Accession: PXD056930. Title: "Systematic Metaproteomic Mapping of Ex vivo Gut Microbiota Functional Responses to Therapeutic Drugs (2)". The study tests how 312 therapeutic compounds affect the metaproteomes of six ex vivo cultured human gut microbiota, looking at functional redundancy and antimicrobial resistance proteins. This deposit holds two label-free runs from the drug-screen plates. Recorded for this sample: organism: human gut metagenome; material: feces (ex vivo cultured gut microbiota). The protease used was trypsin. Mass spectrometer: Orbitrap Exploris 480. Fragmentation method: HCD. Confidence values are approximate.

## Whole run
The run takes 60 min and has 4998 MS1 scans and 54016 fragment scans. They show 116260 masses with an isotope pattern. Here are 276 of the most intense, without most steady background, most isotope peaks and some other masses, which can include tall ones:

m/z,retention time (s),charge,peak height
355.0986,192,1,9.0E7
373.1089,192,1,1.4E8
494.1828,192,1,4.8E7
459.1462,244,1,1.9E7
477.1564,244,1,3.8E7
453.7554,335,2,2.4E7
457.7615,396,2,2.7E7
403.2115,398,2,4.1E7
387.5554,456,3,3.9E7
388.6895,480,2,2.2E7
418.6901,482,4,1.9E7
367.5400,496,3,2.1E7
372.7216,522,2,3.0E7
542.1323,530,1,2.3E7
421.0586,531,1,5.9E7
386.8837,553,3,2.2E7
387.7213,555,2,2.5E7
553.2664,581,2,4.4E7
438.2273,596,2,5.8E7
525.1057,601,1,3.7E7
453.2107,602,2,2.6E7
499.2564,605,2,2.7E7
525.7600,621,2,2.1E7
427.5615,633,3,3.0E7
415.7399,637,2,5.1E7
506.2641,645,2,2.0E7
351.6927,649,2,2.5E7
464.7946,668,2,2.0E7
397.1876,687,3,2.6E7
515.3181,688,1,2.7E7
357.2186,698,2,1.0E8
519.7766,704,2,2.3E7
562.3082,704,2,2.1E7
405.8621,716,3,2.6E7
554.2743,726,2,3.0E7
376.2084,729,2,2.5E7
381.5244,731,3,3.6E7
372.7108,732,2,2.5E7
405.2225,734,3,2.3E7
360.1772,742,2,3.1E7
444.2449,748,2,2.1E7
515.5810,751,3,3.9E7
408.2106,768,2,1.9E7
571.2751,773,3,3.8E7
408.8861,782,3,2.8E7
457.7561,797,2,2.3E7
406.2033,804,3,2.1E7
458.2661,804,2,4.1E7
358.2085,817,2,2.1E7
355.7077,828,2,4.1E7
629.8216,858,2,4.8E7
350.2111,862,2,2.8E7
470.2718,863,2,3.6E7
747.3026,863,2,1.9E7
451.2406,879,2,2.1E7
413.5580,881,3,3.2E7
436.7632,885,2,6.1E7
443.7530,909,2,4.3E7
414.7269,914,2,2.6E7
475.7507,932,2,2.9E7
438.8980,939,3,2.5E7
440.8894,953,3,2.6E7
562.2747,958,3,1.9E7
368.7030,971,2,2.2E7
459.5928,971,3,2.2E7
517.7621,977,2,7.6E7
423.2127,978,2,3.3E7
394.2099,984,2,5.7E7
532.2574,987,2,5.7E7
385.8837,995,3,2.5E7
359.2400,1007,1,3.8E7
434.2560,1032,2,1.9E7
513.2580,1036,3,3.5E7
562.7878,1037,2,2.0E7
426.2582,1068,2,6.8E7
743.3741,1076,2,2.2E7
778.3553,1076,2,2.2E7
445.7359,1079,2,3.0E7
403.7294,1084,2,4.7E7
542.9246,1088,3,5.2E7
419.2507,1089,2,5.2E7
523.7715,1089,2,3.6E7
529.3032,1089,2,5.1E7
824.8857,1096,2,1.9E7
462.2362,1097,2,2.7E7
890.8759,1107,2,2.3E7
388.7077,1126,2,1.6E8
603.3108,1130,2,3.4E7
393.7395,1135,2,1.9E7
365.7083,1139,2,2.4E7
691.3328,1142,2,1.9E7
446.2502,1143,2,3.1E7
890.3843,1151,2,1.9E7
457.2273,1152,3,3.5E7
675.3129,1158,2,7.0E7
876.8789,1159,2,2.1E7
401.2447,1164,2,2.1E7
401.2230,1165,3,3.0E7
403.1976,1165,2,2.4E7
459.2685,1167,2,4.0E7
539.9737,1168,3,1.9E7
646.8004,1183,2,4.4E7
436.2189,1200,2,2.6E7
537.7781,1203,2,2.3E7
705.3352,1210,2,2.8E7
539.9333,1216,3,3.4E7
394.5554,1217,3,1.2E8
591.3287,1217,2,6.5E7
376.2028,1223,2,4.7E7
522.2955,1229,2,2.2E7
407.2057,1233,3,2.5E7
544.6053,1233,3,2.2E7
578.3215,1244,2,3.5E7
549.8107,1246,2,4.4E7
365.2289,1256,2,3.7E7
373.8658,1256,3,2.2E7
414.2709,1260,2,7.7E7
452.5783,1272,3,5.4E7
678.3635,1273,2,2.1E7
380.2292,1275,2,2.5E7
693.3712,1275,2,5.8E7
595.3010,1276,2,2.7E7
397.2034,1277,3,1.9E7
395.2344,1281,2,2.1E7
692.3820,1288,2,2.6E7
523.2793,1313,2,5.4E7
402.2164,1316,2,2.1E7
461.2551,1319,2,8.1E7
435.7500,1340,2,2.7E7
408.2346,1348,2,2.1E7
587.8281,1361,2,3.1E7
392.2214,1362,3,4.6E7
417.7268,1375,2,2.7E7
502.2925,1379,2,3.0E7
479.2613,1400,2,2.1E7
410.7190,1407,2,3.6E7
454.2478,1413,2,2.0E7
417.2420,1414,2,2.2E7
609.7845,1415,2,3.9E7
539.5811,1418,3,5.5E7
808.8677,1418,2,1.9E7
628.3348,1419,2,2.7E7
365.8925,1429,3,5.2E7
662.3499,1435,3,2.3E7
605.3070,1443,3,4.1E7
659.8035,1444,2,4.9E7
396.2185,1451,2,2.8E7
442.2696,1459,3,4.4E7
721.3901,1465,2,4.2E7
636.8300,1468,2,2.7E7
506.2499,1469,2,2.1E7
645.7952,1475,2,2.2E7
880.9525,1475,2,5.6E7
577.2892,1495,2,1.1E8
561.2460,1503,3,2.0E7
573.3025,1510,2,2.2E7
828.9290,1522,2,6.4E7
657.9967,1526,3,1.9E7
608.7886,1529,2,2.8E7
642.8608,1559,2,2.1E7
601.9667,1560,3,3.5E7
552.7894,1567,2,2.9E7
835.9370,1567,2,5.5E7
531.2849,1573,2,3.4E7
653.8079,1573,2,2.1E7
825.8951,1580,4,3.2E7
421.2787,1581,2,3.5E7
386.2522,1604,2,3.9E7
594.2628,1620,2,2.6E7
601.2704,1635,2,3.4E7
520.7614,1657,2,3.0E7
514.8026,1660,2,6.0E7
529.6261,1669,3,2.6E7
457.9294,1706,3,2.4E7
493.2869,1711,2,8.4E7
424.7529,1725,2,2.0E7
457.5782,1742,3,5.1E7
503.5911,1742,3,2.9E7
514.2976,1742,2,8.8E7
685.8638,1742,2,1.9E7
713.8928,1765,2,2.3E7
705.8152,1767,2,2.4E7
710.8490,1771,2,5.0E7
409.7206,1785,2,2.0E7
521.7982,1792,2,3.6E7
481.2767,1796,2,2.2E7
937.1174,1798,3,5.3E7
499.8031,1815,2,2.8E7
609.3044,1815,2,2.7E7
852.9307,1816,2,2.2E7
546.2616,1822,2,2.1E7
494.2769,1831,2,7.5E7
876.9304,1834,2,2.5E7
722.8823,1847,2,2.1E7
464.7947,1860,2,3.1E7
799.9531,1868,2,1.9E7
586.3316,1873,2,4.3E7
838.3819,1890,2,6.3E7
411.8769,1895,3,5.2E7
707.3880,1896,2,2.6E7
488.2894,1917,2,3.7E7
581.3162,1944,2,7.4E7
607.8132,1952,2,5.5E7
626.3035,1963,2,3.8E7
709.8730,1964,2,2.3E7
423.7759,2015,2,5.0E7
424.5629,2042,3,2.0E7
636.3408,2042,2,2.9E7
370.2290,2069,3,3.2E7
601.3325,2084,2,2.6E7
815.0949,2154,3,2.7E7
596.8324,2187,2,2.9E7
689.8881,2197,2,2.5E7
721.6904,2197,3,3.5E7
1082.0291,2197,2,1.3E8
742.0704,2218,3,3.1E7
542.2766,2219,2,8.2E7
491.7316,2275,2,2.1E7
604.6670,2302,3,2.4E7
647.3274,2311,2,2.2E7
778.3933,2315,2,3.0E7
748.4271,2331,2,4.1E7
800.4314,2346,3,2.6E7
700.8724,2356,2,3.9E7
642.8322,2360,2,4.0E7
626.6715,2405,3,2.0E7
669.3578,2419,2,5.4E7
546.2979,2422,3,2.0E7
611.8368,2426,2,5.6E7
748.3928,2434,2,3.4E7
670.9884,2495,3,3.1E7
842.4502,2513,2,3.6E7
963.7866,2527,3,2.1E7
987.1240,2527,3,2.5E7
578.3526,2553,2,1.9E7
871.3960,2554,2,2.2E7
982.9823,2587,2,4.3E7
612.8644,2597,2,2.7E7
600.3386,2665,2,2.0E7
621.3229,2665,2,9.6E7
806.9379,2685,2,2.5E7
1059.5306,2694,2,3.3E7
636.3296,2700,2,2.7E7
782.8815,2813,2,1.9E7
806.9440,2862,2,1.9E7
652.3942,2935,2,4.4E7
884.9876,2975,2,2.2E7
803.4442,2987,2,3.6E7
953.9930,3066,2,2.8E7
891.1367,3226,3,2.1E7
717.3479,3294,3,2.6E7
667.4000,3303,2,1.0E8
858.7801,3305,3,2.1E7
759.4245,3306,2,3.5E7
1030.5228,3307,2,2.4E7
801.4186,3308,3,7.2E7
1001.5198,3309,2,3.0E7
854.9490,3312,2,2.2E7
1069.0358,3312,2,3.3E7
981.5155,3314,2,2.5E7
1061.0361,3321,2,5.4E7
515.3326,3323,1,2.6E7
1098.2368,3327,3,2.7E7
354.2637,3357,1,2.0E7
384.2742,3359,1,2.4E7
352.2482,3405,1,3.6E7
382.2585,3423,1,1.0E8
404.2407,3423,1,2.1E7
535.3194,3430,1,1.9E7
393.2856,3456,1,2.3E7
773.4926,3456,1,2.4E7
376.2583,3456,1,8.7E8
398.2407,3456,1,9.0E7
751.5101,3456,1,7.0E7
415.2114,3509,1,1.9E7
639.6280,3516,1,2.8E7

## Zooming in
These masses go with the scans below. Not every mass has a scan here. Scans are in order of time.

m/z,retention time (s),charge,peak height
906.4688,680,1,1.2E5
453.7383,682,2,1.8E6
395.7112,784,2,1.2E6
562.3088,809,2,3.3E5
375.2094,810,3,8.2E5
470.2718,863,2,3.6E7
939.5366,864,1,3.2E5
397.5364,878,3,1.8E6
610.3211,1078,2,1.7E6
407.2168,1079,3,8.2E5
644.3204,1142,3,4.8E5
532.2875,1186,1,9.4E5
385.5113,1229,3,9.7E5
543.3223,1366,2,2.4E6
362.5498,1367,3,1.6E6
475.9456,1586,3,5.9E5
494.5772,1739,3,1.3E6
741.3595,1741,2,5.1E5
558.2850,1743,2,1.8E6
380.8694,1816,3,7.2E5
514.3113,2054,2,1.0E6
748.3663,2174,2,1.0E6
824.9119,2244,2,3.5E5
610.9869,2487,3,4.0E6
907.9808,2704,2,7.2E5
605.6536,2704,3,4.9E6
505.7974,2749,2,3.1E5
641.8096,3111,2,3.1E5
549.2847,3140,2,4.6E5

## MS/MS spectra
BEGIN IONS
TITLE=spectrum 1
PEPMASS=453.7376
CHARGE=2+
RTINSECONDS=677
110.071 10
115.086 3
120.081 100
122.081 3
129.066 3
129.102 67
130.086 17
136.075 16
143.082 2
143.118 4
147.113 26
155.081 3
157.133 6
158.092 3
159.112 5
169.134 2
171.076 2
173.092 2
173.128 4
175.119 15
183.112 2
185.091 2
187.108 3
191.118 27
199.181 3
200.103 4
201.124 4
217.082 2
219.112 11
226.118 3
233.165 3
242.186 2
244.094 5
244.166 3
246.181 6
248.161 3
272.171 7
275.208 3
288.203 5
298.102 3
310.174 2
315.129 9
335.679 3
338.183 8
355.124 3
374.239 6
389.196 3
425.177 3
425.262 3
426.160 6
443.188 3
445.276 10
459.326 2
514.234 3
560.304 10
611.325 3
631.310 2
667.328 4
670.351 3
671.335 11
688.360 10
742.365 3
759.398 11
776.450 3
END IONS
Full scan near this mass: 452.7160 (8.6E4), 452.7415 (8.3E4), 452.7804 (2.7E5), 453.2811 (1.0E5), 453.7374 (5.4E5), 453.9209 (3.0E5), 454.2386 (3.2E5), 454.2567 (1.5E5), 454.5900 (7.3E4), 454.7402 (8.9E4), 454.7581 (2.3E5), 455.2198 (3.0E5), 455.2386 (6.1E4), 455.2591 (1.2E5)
Best match: FAQDAGAVK
Reliability: 99%
Runners-up: none
Peak assignments:
  120.081 imm F
  129.102 y1-H2O
  191.118 a2
  147.113 y1
  130.086 y1-NH3
  671.335 y7-NH3
  759.398 y8
  219.112 b2
  445.276 y5
  688.360 y7
  560.304 y6
  315.129 int. AQD
  246.181 y2
  374.239 y4
  244.094 int. QD
  200.103 int. AQ
  670.351 y7-H2O
  335.679 y7-H2O²⁺
  129.066 int. AG

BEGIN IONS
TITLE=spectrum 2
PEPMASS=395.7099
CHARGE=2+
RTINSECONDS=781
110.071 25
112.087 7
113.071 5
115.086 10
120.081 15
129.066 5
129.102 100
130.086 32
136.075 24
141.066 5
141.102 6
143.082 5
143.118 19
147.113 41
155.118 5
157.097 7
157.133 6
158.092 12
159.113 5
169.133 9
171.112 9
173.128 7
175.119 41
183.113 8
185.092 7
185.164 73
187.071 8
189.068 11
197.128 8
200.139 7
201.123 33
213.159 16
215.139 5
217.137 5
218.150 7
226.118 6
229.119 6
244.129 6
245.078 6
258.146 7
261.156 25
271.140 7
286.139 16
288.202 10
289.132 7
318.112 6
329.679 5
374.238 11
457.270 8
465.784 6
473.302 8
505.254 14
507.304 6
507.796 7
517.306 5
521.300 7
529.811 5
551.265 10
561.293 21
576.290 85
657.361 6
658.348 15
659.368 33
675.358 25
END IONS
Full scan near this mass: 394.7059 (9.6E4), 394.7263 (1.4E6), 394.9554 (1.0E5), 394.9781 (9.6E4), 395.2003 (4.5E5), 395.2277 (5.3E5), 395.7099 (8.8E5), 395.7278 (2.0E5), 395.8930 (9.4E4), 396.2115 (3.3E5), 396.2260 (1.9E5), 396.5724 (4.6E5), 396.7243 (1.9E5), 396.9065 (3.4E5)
Best match: MGEVLNK
Reliability: 99%
Runners-up: none
Peak assignments:
  129.102 y1-H2O
  147.113 y1
  659.368 y6
  130.086 y1-NH3
  261.156 y2
  189.068 b2
  374.238 y3
  473.302 y4
  244.129 y2-NH3
  318.112 b3

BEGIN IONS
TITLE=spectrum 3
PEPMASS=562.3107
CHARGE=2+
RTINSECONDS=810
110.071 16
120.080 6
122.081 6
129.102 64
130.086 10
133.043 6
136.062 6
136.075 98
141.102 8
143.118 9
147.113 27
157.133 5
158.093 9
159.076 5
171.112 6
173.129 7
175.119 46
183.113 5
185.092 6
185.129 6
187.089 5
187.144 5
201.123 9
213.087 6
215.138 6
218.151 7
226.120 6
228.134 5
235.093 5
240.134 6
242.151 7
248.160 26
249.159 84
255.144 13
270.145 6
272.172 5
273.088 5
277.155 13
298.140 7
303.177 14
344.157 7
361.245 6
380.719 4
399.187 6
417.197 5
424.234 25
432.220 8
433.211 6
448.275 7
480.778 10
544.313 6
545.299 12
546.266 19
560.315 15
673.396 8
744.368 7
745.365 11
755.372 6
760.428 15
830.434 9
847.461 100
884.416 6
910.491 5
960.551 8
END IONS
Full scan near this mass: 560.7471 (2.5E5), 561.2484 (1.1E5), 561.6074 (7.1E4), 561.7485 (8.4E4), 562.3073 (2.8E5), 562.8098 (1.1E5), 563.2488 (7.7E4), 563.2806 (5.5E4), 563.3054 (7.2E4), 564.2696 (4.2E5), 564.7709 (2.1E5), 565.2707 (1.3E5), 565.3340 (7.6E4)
Best match: YISSLKEQR
Reliability: 99%
Runners-up: none
Peak assignments:
  847.461 y7
  136.075 imm Y
  249.159 a2
  175.119 y1
  424.234 y7²⁺
  760.428 y6
  560.315 y4
  303.177 y2
  277.155 b2
  480.778 y8²⁺
  830.434 y7-NH3
  158.093 y1-NH3
  201.123 int. IS
  673.396 y5
  432.220 y3
  960.551 y8
  173.129 int. IS-CO
  433.211 b4-H2O
  183.113 int. IS-H2O
  380.719 y6²⁺

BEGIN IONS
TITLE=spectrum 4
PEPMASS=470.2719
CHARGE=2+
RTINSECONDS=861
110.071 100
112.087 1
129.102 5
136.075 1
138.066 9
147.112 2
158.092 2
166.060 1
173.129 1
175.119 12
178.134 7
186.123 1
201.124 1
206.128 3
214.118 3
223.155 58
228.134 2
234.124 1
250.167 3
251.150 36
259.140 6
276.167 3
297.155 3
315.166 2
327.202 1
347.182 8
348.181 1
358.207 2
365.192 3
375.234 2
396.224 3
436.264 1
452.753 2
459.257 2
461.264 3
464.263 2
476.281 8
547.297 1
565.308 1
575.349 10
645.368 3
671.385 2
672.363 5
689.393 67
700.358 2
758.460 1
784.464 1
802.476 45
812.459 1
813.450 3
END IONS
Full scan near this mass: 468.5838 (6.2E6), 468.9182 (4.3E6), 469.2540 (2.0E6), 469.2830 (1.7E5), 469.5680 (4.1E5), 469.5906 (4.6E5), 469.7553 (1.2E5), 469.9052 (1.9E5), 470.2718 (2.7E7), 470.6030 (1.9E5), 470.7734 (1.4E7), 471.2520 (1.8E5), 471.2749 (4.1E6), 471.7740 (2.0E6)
Best match: HLNVTVTR
Reliability: 99%
Runners-up: none
Peak assignments:
  110.071 imm H
  689.393 y6
  223.155 a2
  802.476 y7
  251.150 b2
  175.119 y1
  575.349 y5
  476.281 y4
  347.182 b3-H2O
  259.140 y2-NH3
  672.363 y6-NH3
  214.118 int. NV
  461.264 precursor-H2O²⁺
  297.155 int. NVT-H2O
  365.192 b3
  276.167 y2
  228.134 int. LN
  375.234 y3
  158.092 y1-NH3
  671.385 y6-H2O
  358.207 y3-NH3
  315.166 int. NVT
  464.263 b4
  459.257 y4-NH3
  112.087 imm R-NH3
  327.202 int. LNV
  201.124 int. VT
  547.297 b5-H2O
  784.464 y7-H2O
  436.264 a4
  173.129 int. VT-CO
  565.308 b5
  186.123 int. NV-CO

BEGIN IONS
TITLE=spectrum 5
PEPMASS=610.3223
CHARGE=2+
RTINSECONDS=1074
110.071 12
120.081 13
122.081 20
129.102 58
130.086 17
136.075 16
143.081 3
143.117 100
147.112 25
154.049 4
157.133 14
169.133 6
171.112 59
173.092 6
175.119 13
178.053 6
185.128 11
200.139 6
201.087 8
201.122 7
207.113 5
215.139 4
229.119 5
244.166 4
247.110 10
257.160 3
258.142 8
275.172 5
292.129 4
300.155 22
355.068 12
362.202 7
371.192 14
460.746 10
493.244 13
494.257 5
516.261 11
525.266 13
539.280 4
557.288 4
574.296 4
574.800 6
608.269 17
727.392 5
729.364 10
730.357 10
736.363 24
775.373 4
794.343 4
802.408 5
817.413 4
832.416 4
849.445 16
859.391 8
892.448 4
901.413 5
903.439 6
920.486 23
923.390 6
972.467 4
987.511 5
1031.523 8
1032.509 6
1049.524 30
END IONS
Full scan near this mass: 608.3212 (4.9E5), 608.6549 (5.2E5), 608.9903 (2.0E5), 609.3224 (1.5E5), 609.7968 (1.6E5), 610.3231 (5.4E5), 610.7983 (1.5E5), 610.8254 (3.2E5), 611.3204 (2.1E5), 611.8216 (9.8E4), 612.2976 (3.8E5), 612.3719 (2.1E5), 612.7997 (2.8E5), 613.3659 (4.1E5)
Best match: AVEALKDMSQK
Reliability: 99%
Runners-up: none
Peak assignments:
  143.117 a2
  171.112 b2
  129.102 y1-H2O
  1049.524 y9
  147.112 y1
  736.363 y6
  920.486 y8
  300.155 b3
  608.269 y5
  130.086 y1-NH3
  849.445 y7
  371.192 b4
  157.133 int. AL-CO
  525.266 y9²⁺
  493.244 y4
  516.261 y9-H2O²⁺
  185.128 int. AL
  460.746 y8²⁺
  1031.523 y9-H2O
  258.142 y2-NH3
  201.087 int. EA
  201.122 int. VE-CO
  362.202 y3
  1032.509 y9-NH3
  574.800 y10²⁺
  173.092 int. EA-CO
  727.392 b7
  229.119 int. VE
  275.172 y2
  832.416 y7-NH3
  257.160 y2-H2O

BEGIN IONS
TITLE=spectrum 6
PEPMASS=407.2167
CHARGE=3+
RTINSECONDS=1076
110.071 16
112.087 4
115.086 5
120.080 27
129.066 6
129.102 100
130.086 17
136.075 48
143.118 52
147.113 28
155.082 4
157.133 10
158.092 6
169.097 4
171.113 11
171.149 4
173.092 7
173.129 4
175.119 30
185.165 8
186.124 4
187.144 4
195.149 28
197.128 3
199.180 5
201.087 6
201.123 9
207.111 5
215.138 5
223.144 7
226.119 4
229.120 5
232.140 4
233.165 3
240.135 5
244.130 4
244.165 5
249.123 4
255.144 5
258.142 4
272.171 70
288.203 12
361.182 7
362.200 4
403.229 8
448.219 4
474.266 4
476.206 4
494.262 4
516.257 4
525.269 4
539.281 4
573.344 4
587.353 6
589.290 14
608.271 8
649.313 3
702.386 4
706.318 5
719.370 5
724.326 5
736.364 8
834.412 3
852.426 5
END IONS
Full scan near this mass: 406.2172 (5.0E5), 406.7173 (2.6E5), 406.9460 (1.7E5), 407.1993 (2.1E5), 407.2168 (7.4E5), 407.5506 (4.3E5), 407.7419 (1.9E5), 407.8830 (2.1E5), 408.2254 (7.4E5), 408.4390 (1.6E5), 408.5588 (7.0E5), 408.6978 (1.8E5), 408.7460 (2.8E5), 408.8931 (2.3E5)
Same neutral mass as scan 5, at another charge and at about the same time. The peaks in common include that scan's b2, y1, y3, y5, y6 and y9²⁺.
Best match: AVEALKDMSQK
Reliability: 99%
Runners-up: none
Peak assignments:
  129.102 y1-H2O
  143.118 a2
  147.113 y1
  130.086 y1-NH3
  171.113 b2
  736.364 y6
  608.271 y5
  173.092 y3-NH3²⁺
  258.142 y2-NH3
  516.257 y9-H2O²⁺
  362.200 y3
  525.269 y9²⁺

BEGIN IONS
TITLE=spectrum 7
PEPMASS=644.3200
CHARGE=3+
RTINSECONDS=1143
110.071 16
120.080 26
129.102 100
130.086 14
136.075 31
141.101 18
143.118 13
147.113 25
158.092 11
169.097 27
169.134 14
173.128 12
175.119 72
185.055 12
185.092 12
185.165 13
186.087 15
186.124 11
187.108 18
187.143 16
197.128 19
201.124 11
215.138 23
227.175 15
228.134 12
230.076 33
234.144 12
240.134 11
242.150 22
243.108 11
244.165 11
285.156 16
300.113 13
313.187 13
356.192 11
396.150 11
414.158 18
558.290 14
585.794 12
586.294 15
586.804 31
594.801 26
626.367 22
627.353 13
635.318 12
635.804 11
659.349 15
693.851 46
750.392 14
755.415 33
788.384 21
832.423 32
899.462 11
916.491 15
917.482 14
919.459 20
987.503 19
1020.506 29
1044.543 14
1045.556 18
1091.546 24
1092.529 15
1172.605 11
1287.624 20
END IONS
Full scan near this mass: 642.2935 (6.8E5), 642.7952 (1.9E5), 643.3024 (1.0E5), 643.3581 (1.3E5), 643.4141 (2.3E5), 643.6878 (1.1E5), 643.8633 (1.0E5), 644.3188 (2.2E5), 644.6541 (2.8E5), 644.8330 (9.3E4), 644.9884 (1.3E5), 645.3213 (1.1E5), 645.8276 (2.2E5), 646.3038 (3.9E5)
Best match: DNTTIVN(+0.98)GAGAKENIQER
Reliability: 99%
Runners-up: none
Peak assignments:
  175.119 y1
  693.851 y13²⁺
  230.076 b2
  586.804 y11²⁺
  788.384 y6
  1287.624 y12
  414.158 b4-H2O
  1045.556 y9 M+1
  186.087 int. GAG
  916.491 y7
  659.349 y5
  1044.543 y9
  558.290 y10²⁺
  750.392 y14²⁺
  635.318 y12-H2O²⁺
  158.092 y1-NH3
  635.804 y12-NH3²⁺
  1172.605 y11
  899.462 y7-NH3
  356.192 int. NIQ

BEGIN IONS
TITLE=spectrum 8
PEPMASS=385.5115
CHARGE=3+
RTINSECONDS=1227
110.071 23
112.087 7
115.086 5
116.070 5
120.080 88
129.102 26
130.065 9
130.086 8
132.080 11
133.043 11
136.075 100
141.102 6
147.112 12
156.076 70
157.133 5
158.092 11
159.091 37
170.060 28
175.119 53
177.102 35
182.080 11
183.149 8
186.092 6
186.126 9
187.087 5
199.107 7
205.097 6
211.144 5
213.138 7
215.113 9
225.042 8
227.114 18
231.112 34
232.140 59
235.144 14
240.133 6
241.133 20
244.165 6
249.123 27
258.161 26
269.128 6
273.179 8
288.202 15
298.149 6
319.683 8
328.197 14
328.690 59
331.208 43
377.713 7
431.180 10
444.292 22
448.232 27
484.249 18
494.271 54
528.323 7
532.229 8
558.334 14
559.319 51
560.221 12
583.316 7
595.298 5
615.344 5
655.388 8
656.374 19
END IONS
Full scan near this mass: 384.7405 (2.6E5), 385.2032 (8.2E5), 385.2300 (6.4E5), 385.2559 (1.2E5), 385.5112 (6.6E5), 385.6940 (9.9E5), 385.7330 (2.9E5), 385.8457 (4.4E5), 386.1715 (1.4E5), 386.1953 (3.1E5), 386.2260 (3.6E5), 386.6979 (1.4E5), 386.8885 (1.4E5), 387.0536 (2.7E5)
Best match: C(+57.02)RNEFC(+57.02)LR
Reliability: 99%
Runners-up: none
Peak assignments:
  120.080 imm F
  175.119 y1
  448.232 y3
  288.202 y2
  560.221 b4
  133.043 a1
  158.092 y1-NH3
  431.180 b3
  532.229 a4
  112.087 imm R-NH3
  298.149 y4²⁺
  595.298 y4

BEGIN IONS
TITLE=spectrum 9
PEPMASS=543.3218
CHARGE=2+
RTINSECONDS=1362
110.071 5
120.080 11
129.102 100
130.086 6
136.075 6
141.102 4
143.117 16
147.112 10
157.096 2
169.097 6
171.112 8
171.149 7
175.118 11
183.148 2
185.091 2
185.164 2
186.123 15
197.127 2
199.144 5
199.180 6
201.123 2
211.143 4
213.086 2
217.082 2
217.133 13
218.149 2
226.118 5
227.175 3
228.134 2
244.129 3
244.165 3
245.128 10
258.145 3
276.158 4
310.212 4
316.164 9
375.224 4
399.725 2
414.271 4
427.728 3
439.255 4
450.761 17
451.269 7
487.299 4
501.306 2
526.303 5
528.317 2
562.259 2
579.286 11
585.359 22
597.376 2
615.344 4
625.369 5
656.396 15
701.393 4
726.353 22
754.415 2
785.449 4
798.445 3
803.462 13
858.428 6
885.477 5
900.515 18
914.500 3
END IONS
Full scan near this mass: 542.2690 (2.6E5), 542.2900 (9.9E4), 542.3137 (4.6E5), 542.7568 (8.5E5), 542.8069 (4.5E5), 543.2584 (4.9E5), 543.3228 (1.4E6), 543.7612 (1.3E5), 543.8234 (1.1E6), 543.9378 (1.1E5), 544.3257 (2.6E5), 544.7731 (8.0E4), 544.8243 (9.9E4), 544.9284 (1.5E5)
Best match: GKPFAPLVEK
Reliability: 99%
Runners-up: none
Peak assignments:
  129.102 y1-H2O
  585.359 y5
  900.515 y8
  450.761 y8²⁺
  186.123 b2
  656.396 y6
  803.462 y7
  120.080 imm F
  147.112 y1
  316.164 int. PFA
  130.086 y1-NH3
  169.097 b2-NH3
  526.303 int. PFAPL
  625.369 int. PFAPLV
  785.449 y7-H2O
  276.158 y2
  310.212 int. PLV
  375.224 y3
  439.255 int. PLVE
  258.145 y2-H2O

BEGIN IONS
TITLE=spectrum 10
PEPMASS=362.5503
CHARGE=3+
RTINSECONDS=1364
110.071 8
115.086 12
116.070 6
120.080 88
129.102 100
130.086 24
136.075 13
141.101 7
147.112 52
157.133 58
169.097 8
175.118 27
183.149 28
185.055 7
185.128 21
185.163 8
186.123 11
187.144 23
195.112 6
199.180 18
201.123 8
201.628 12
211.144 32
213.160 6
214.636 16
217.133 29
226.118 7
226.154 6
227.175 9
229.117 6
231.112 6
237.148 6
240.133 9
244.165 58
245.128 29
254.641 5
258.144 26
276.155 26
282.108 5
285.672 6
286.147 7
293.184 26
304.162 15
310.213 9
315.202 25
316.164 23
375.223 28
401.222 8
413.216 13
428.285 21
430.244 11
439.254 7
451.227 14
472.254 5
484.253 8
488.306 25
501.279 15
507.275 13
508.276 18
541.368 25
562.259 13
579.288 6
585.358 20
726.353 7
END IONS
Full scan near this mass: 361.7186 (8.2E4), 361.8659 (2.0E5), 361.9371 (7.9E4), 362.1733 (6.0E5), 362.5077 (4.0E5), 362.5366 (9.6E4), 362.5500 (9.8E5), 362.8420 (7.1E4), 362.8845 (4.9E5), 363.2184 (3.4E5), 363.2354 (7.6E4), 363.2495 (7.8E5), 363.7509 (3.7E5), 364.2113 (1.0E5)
The same neutral mass as scan 9, in a different charge state and at about the same time. The peaks in common include that scan's b2, y1, y2, y3 and y5.
Best match: GKPFAPLVEK
Reliability: 99%
Runners-up: none
Peak assignments:
  129.102 y1-H2O
  120.080 imm F
  147.112 y1
  375.223 y3
  276.155 y2
  258.144 y2-H2O
  293.184 y5²⁺
  488.306 y4
  130.086 y1-NH3
  316.164 int. PFA
  585.358 y5
  501.279 b5
  413.216 b4-NH3
  430.244 b4
  186.123 b2
  310.213 int. PLV
  169.097 b2-NH3
  484.253 b5-NH3
  439.254 int. PLVE

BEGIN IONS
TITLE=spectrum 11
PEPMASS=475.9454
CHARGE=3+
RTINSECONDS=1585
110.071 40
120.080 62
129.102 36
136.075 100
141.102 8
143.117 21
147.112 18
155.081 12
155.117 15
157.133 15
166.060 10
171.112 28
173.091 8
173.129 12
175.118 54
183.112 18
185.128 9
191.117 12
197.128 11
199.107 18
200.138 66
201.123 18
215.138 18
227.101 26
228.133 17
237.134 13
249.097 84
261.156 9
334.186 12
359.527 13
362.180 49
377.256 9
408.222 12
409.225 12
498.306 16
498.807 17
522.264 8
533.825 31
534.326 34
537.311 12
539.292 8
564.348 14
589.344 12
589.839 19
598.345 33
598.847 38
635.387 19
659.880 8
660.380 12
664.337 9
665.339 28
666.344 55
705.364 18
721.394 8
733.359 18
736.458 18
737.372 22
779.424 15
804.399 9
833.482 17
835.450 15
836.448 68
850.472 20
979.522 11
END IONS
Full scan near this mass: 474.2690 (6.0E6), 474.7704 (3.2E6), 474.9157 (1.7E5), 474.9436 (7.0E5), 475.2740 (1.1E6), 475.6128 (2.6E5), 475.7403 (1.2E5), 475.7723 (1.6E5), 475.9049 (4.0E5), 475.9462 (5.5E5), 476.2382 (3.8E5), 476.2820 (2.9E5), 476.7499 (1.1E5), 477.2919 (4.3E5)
Best match: VHEKVPTAYLLR
Reliability: 90%
Runners-up: none
Peak assignments:
  136.075 imm Y
  175.118 y1
  110.071 imm H
  635.387 y5
  833.482 y7
  564.348 y4
  237.134 b2

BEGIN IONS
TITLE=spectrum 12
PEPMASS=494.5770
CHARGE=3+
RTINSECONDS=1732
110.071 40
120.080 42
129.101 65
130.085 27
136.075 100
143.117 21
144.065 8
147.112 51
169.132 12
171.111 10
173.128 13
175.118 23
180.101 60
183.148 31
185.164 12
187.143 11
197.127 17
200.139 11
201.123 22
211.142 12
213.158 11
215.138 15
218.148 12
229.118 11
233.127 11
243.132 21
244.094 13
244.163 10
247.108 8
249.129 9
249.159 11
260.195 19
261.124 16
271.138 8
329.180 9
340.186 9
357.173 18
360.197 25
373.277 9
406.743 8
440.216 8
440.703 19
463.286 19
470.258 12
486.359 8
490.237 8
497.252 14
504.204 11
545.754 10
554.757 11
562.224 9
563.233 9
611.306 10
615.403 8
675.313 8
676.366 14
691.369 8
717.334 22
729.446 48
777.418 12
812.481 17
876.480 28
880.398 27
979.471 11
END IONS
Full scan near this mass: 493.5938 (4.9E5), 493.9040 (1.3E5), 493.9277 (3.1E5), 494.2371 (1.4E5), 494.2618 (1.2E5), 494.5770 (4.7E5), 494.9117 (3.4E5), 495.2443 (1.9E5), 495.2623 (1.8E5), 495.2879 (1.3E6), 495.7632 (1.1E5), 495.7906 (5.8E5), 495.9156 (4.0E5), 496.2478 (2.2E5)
Best match: YPLEVYGYHGAGR
Reliability: 99%
Runners-up: none
Peak assignments:
  136.075 imm Y
  110.071 imm H
  880.398 y8
  360.197 y4
  175.118 y1
  717.334 y7
  440.703 y8²⁺
  261.124 b2
  497.252 y5
  979.471 y9
  554.757 y10²⁺
  233.127 a2
  545.754 y10-H2O²⁺
  611.306 y11²⁺
  249.129 y5²⁺
  340.186 int. PLE
  490.237 y9²⁺

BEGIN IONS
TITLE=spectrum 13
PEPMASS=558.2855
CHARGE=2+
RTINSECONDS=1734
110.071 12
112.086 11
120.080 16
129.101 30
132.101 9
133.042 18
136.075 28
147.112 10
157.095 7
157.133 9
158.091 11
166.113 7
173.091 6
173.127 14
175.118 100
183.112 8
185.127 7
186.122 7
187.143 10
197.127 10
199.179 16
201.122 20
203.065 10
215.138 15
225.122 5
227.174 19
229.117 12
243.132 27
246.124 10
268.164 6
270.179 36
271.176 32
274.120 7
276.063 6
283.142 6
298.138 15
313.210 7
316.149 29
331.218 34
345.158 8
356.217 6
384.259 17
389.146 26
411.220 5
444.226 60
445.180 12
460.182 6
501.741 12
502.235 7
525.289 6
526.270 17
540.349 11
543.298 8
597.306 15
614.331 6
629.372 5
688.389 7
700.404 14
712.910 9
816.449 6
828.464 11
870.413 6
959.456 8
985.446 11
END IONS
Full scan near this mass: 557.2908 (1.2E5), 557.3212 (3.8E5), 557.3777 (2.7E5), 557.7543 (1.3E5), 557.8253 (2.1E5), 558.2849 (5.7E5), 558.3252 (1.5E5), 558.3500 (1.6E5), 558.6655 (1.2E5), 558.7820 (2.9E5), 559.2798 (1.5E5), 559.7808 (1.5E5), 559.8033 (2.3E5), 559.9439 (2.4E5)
Best match: IDC(+57.02)LAPDRR
Reliability: 99%
Runners-up: none
Peak assignments:
  175.118 y1
  444.226 y7²⁺
  331.218 y2
  389.146 b3
  201.122 a2
  133.042 imm C(cam)
  526.270 y4-NH3
  597.306 y5-NH3
  501.741 y8²⁺
  229.117 b2
  158.091 y1-NH3
  985.446 y8-NH3
  112.086 imm R-NH3
  543.298 y4
  345.158 int. C(+57.02)LA
  502.235 b4
  313.210 y2-H2O
  614.331 y5
  460.182 int. DC(+57.02)LA
  525.289 y4-H2O
  870.413 y7-NH3

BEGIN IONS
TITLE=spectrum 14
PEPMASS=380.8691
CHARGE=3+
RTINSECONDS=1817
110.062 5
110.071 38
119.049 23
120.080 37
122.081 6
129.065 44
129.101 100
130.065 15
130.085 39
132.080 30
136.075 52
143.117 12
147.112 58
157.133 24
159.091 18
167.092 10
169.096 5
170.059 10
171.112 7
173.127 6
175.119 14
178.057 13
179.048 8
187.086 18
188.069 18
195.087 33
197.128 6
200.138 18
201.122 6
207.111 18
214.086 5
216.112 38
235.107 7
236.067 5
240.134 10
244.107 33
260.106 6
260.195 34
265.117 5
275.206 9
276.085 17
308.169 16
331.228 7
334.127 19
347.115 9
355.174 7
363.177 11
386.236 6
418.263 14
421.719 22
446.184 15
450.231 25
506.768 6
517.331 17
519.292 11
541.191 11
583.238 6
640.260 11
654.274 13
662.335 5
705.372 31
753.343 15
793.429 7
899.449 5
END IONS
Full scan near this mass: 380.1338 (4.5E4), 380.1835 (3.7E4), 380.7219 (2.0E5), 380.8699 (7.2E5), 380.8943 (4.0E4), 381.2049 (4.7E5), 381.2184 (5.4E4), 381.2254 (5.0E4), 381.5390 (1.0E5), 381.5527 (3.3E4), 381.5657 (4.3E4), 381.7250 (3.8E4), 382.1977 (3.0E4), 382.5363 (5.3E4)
Best match: GALGHWC(+57.02)VIK
Reliability: 99%
Runners-up: none
Peak assignments:
  129.101 y1-H2O
  147.112 y1
  129.065 b2
  130.085 y1-NH3
  110.071 imm H
  260.195 y2
  705.372 y5
  450.231 y7²⁺
  421.719 y6²⁺
  159.091 imm W
  308.169 int. LGH
  446.184 int. WC(+57.02)V
  541.191 int. GHWC(+57.02)
  519.292 y4
  506.768 y8²⁺
  583.238 int. HWC(+57.02)V
  899.449 y7

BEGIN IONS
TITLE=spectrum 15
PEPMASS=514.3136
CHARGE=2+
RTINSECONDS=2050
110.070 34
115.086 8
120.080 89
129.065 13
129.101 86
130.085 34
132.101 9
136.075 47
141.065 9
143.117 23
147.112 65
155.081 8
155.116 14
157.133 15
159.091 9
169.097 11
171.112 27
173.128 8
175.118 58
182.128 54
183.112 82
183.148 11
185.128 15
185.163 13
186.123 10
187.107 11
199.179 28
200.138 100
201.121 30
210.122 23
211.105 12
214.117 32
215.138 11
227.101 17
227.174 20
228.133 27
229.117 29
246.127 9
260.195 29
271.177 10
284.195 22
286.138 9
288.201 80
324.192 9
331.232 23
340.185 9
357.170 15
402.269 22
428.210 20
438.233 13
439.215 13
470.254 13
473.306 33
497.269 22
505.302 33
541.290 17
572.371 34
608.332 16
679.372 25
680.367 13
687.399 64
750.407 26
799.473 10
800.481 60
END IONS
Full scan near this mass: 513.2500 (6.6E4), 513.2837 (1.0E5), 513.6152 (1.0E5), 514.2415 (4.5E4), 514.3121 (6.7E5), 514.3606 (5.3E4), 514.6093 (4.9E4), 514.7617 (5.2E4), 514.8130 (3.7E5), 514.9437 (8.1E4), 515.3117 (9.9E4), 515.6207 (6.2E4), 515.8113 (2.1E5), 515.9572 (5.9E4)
Best match: QVLDVAAALK
Reliability: 99%
Runners-up: none
Peak assignments:
  200.138 a2
  129.101 y1-H2O
  147.112 y1
  687.399 y7
  800.481 y8
  130.085 y1-NH3
  572.371 y6
  505.302 precursor-H2O²⁺
  473.306 y5
  214.117 int. AAA
  260.195 y2
  228.133 b2
  750.407 b8-H2O
  679.372 b7-H2O
  331.232 y3
  210.122 b2-H2O
  402.269 y4
  608.332 b6-H2O
  438.233 b4-H2O
  439.215 b4-NH3
  211.105 b2-NH3
  286.138 int. DVA
  324.192 b3-NH3

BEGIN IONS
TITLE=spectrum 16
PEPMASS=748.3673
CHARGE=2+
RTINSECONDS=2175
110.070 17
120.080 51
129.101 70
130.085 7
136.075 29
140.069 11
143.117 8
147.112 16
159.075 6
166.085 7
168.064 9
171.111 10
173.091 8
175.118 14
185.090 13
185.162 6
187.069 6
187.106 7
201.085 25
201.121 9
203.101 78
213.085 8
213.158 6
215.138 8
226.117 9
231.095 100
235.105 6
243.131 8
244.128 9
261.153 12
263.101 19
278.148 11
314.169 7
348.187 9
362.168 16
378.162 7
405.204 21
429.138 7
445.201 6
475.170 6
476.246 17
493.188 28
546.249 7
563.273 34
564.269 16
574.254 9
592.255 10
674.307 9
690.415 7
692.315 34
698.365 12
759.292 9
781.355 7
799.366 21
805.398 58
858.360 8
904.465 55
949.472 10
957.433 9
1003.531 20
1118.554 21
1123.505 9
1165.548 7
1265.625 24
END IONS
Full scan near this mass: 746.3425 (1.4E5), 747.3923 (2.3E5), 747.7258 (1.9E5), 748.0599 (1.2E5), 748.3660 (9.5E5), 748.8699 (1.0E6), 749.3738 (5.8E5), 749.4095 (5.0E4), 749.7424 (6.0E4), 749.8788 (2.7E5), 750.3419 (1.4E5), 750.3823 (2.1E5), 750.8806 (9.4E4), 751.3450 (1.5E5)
Best match: TEFDVVLESAGSNK
Reliability: 99%
Runners-up: none
Peak assignments:
  231.095 b2
  203.101 a2
  129.101 y1-H2O
  805.398 y8
  904.465 y9
  120.080 imm F
  563.273 y6
  692.315 y7
  493.188 b4
  1265.625 y12
  1118.554 y11
  405.204 y4
  1003.531 y10
  263.101 int. FD
  476.246 y5
  362.168 int. FDV
  147.112 y1
  261.153 y2
  592.255 b5
  348.187 y3
  244.128 y2-NH3
  674.307 y7-H2O
  243.131 int. LE
  213.085 b2-H2O
  215.138 int. LE-CO
  130.085 y1-NH3
  378.162 b3
  314.169 int. DVV
  546.249 y6-NH3
  159.075 int. SA
  235.105 int. FD-CO
  185.162 int. VL-CO
  213.158 int. VL

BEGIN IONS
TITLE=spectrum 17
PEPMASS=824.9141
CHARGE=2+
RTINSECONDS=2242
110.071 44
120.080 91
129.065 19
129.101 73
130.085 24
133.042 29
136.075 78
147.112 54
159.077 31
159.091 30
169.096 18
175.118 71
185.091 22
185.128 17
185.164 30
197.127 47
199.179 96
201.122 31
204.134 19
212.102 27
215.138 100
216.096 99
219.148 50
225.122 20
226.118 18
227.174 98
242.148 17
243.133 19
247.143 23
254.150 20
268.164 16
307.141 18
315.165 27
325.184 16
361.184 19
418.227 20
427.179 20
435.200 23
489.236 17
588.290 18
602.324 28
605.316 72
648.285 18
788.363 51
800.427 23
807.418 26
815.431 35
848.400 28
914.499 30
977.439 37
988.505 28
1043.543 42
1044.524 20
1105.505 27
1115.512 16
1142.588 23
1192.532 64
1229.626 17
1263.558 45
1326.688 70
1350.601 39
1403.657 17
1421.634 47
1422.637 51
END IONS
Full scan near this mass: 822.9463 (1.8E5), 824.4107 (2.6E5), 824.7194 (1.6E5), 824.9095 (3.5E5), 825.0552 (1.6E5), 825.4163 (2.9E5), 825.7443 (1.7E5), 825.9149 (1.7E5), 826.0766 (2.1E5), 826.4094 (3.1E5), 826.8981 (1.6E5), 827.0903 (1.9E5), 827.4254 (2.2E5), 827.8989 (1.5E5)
Best match: LLASASQENEPFWR via the M+1 peak
Reliability: 99%
Runners-up: none
Peak assignments:
  227.174 b2
  199.179 a2
  120.080 imm F
  605.316 y4
  175.118 y1
  1192.532 y9
  1422.637 y12 M+1
  1421.634 y12
  1263.558 y10
  1350.601 y11
  977.439 y7
  159.091 imm W
  848.400 y6
  1105.505 y8
  588.290 y4-NH3

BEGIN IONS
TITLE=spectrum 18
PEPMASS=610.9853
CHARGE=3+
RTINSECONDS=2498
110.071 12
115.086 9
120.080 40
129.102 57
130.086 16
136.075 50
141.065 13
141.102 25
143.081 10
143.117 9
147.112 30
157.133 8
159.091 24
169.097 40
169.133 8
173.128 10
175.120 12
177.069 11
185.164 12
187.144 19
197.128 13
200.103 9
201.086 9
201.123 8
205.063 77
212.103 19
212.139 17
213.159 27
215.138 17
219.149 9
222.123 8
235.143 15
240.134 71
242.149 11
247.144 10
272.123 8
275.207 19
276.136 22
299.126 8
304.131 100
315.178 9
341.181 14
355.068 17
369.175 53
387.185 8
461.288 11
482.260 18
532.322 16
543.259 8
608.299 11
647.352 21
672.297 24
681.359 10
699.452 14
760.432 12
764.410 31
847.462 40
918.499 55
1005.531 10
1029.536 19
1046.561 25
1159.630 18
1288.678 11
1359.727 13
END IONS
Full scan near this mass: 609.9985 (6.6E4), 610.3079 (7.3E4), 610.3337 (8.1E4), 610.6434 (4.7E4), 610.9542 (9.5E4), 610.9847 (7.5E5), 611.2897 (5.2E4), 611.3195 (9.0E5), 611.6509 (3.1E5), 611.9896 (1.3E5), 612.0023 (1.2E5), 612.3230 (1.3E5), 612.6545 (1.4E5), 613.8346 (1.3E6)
Best match: M(+15.99)GVPAAELQASIDAWKK
Reliability: 99%
Runners-up: none
Peak assignments:
  304.131 b3
  205.063 b2
  240.134 b3-CH4SO
  129.102 y1-H2O
  918.499 y8
  369.175 int. PAAE
  169.097 int. PA
  847.462 y7
  764.410 y14²⁺
  147.112 y1
  1046.561 y9
  141.102 int. PA-CO
  159.091 imm W
  672.297 b7
  276.136 a3
  647.352 y5
  275.207 y2
  1029.536 y9-NH3
  1159.630 y10
  482.260 int. PAAEL
  532.322 y4
  130.086 y1-NH3
  197.128 int. VP
  1359.727 y12
  141.065 b2-CH4SO
  760.432 y6
  461.288 y3
  608.299 b7-CH4SO
  242.149 int. LQ
  1288.678 y11
  177.069 a2
  173.128 int. SI-CO
  143.081 int. AA
  200.103 int. QA
  315.178 y5-H2O²⁺
  201.086 int. AE
  115.086 int. AA-CO
  201.123 int. SI
  169.133 int. VP-CO
  387.185 int. ASID
  272.123 int. AAE
  543.259 b6

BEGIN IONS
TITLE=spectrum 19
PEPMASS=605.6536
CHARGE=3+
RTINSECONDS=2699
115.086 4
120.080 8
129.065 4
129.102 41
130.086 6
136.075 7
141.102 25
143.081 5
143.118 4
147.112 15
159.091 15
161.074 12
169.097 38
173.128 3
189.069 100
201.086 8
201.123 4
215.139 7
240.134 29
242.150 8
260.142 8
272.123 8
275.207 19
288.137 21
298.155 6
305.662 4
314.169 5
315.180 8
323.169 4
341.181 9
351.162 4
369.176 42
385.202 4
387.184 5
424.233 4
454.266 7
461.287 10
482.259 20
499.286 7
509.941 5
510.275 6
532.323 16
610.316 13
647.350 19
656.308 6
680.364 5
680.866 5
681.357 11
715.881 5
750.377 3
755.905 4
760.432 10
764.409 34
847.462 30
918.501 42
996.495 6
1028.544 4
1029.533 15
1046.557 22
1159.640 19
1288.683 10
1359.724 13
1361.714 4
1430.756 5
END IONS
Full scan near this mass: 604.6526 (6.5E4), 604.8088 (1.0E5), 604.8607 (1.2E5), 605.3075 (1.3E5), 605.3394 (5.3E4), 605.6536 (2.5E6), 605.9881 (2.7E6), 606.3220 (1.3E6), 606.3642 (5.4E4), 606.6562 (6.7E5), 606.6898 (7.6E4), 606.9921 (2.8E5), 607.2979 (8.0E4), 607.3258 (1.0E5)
Against scan 18, this peptide measures about 16.00 Da lighter. Shared peaks include scan 18's y6, y7, y8, y9, y10, y11, y12 and y14²⁺. Moved by the same mass: that scan's b2 to 189.069, b3 to 288.137, b7 to 656.308.
Best match: MGVPAAELQASIDAWKK
Reliability: 99%
Runners-up: none
Peak assignments:
  189.069 b2
  918.501 y8
  369.176 int. PAAE
  129.102 y1-H2O
  169.097 int. PA
  764.409 y14²⁺
  847.462 y7
  240.134 int. PAA
  141.102 int. PA-CO
  1046.557 y9
  288.137 b3
  482.259 int. PAAEL
  1159.640 y10
  275.207 y2
  647.350 y5
  532.323 y4
  147.112 y1
  1029.533 y9-NH3
  159.091 imm W
  610.316 int. PAAELQ
  1359.724 y12
  161.074 a2
  760.432 y6
  1288.683 y11
  461.287 y3
  272.123 int. AAE
  260.142 a3
  315.180 int. WK
  242.150 int. LQ
  201.086 int. AE
  130.086 y1-NH3
  510.275 y14³⁺ M+1
  656.308 b7
  680.866 y12²⁺ M+1
  680.364 y12²⁺
  143.081 int. AA
  1430.756 y13
  715.881 y13²⁺
  387.184 int. ASID
  314.169 int. AEL
  509.941 y14³⁺
  201.123 int. SI
  755.905 y14-NH3²⁺
  1028.544 y9-H2O
  424.233 y7²⁺
  115.086 int. AA-CO
  173.128 int. SI-CO

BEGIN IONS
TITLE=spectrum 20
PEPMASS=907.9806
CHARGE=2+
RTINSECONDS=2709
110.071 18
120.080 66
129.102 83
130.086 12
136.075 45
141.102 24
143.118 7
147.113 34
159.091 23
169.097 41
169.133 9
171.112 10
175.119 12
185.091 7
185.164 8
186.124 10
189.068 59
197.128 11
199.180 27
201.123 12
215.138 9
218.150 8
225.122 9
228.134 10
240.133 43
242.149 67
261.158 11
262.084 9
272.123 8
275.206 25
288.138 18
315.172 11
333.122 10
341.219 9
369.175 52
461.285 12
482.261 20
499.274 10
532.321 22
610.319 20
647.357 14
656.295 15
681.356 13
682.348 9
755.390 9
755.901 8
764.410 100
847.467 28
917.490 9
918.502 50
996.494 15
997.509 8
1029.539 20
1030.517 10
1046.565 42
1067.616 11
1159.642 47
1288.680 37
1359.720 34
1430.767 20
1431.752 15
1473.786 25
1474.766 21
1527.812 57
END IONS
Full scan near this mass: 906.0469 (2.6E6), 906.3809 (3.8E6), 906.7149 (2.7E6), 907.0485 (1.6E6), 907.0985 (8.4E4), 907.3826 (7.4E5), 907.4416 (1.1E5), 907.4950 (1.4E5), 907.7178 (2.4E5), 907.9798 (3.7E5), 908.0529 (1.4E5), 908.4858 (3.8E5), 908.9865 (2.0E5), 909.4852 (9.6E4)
Same neutral mass as scan 19, in a different charge state and at about the same time. Recurring here: that scan's y7, y8, y9, y10, y11, y12, y13 and y14²⁺.
Best match: MGVPAAELQASIDAWKK
Reliability: 99%
Runners-up: none
Peak assignments:
  764.410 y14²⁺
  129.102 y1-H2O
  242.149 int. LQ
  189.068 b2
  1527.812 y14
  369.175 int. PAAE
  918.502 y8
  1159.642 y10
  240.133 int. PAA
  1046.565 y9
  169.097 int. PA
  1288.680 y11
  147.113 y1
  1359.720 y12
  847.467 y7
  275.206 y2
  141.102 int. PA-CO
  159.091 imm W
  532.321 y4
  482.261 int. PAAEL
  1430.767 y13
  1029.539 y9-NH3
  610.319 int. PAAELQ
  288.138 b3
  656.295 b7
  647.357 y5
  461.285 y3
  201.123 int. SI
  130.086 y1-NH3
  197.128 int. VP
  169.133 int. VP-CO
  755.901 y14-NH3²⁺
  272.123 int. AAE

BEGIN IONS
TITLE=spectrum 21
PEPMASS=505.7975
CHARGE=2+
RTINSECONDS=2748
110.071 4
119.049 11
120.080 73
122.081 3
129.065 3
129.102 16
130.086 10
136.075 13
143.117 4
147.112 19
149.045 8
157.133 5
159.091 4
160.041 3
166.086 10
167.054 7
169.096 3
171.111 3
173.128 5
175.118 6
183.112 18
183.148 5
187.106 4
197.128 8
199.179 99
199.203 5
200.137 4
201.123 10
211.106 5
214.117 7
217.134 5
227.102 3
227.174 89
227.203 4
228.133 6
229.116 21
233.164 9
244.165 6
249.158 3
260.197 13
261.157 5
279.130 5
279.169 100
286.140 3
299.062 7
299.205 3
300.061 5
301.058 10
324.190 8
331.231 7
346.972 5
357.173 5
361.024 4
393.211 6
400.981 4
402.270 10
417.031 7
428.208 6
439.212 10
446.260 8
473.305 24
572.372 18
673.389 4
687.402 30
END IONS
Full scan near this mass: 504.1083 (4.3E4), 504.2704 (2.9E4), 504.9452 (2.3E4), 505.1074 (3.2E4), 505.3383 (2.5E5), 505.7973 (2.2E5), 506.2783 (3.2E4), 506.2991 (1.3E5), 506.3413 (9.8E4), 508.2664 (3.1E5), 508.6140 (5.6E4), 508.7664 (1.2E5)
Against scan 15, this peptide measures about 17.03 Da lighter. The peaks in common include scan 15's y1, y2, y3, y4, y5, y6 and y7. Shifted by that mass: that scan's b2 to 211.106.
Best match: (-17.03)-QVLDVAAALK
Reliability: 99%
Runners-up: none
Peak assignments:
  687.402 y7
  473.305 y5
  147.112 y1
  183.112 a2
  572.372 y6
  129.102 y1-H2O
  260.197 y2
  130.086 y1-NH3
  402.270 y4
  439.212 b4
  324.190 b3
  214.117 int. AAA
  331.231 y3
  357.173 int. DVAA
  211.106 b2
  286.140 int. DVA

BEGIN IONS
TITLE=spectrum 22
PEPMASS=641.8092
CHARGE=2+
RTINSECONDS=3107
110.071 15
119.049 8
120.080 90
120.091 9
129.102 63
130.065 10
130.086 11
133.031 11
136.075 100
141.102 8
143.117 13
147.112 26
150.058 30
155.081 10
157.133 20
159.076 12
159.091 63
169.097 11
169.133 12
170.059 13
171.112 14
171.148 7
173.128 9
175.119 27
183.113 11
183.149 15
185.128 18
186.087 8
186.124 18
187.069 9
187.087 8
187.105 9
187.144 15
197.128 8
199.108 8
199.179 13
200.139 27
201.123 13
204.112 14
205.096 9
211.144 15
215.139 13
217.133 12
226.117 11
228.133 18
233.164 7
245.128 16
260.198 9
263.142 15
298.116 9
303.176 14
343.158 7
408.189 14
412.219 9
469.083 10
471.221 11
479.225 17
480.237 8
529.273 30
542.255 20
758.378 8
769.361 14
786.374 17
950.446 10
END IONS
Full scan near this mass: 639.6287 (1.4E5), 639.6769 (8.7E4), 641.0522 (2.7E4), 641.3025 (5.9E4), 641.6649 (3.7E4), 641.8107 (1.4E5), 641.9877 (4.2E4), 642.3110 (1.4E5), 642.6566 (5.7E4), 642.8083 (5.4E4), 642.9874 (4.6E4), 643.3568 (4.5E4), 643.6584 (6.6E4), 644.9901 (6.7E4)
Best match: NLDQAPFYAIM
Reliability: 90%
Runners-up: none
Peak assignments:
  136.075 imm Y
  120.080 imm F
  150.058 y1
  200.139 a2
  542.255 b5
  228.133 b2
  479.225 int. APFY
  786.374 b7
  245.128 y2-H2O
  263.142 y2
  408.189 int. PFY
  471.221 b4
  758.378 a7
  343.158 b3

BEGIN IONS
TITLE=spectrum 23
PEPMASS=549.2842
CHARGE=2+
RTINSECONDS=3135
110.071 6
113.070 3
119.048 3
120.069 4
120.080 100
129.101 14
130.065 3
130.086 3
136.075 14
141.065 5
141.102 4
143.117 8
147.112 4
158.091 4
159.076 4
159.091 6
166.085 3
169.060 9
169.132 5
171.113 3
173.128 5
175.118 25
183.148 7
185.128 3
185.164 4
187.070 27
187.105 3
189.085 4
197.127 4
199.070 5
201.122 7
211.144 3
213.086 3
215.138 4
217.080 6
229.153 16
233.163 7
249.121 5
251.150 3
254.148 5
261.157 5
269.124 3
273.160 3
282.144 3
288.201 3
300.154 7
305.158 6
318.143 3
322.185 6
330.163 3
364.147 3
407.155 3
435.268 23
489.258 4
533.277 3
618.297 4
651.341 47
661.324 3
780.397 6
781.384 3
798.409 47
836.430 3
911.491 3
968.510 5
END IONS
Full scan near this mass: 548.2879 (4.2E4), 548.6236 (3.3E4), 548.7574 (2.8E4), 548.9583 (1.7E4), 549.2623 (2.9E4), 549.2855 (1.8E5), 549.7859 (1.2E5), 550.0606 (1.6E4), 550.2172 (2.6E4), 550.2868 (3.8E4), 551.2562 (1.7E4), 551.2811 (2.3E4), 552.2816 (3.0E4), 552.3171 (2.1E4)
Best match: EGLFTDLFR
Reliability: 99%
Runners-up: none
Peak assignments:
  120.080 imm F
  798.409 y6
  651.341 y5
  187.070 b2
  175.118 y1
  435.268 y3
  169.060 b2-H2O
  143.117 int. GL-CO
  233.163 int. LF-CO
  300.154 b3
  780.397 y6-H2O
  217.080 int. TD
  305.158 y2-NH3
  322.185 y2
  199.070 int. TD-H2O
  968.510 y8
  261.157 int. LF
  249.121 int. FT
  158.091 y1-NH3
  159.076 a2
  189.085 int. TD-CO
  171.113 int. GL
  330.163 int. TDL
  781.384 y6-NH3
  911.491 y7
  364.147 int. FTD
  282.144 b3-H2O

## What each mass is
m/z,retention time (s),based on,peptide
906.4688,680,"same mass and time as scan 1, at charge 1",FAQDAGAVK
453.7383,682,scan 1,FAQDAGAVK
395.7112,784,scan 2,MGEVLNK
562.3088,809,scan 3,YISSLKEQR
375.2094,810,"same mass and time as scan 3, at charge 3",YISSLKEQR
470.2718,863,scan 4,HLNVTVTR
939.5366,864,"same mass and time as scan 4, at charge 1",HLNVTVTR
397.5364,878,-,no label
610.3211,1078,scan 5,AVEALKDMSQK
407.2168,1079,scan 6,AVEALKDMSQK
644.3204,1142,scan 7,DNTTIVN(+0.98)GAGAKENIQER
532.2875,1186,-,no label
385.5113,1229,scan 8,C(+57.02)RNEFC(+57.02)LR
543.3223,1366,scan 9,GKPFAPLVEK
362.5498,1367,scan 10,GKPFAPLVEK
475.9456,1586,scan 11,VHEKVPTAYLLR
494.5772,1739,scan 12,YPLEVYGYHGAGR
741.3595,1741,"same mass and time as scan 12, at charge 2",YPLEVYGYHGAGR
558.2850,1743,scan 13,IDC(+57.02)LAPDRR
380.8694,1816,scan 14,GALGHWC(+57.02)VIK
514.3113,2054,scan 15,QVLDVAAALK
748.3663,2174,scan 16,TEFDVVLESAGSNK
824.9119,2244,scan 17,LLASASQENEPFWR via the M+1 peak
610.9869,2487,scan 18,M(+15.99)GVPAAELQASIDAWKK
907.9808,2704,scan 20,MGVPAAELQASIDAWKK
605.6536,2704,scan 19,MGVPAAELQASIDAWKK
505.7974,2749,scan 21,(-17.03)-QVLDVAAALK
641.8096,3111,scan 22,NLDQAPFYAIM
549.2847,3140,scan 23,EGLFTDLFR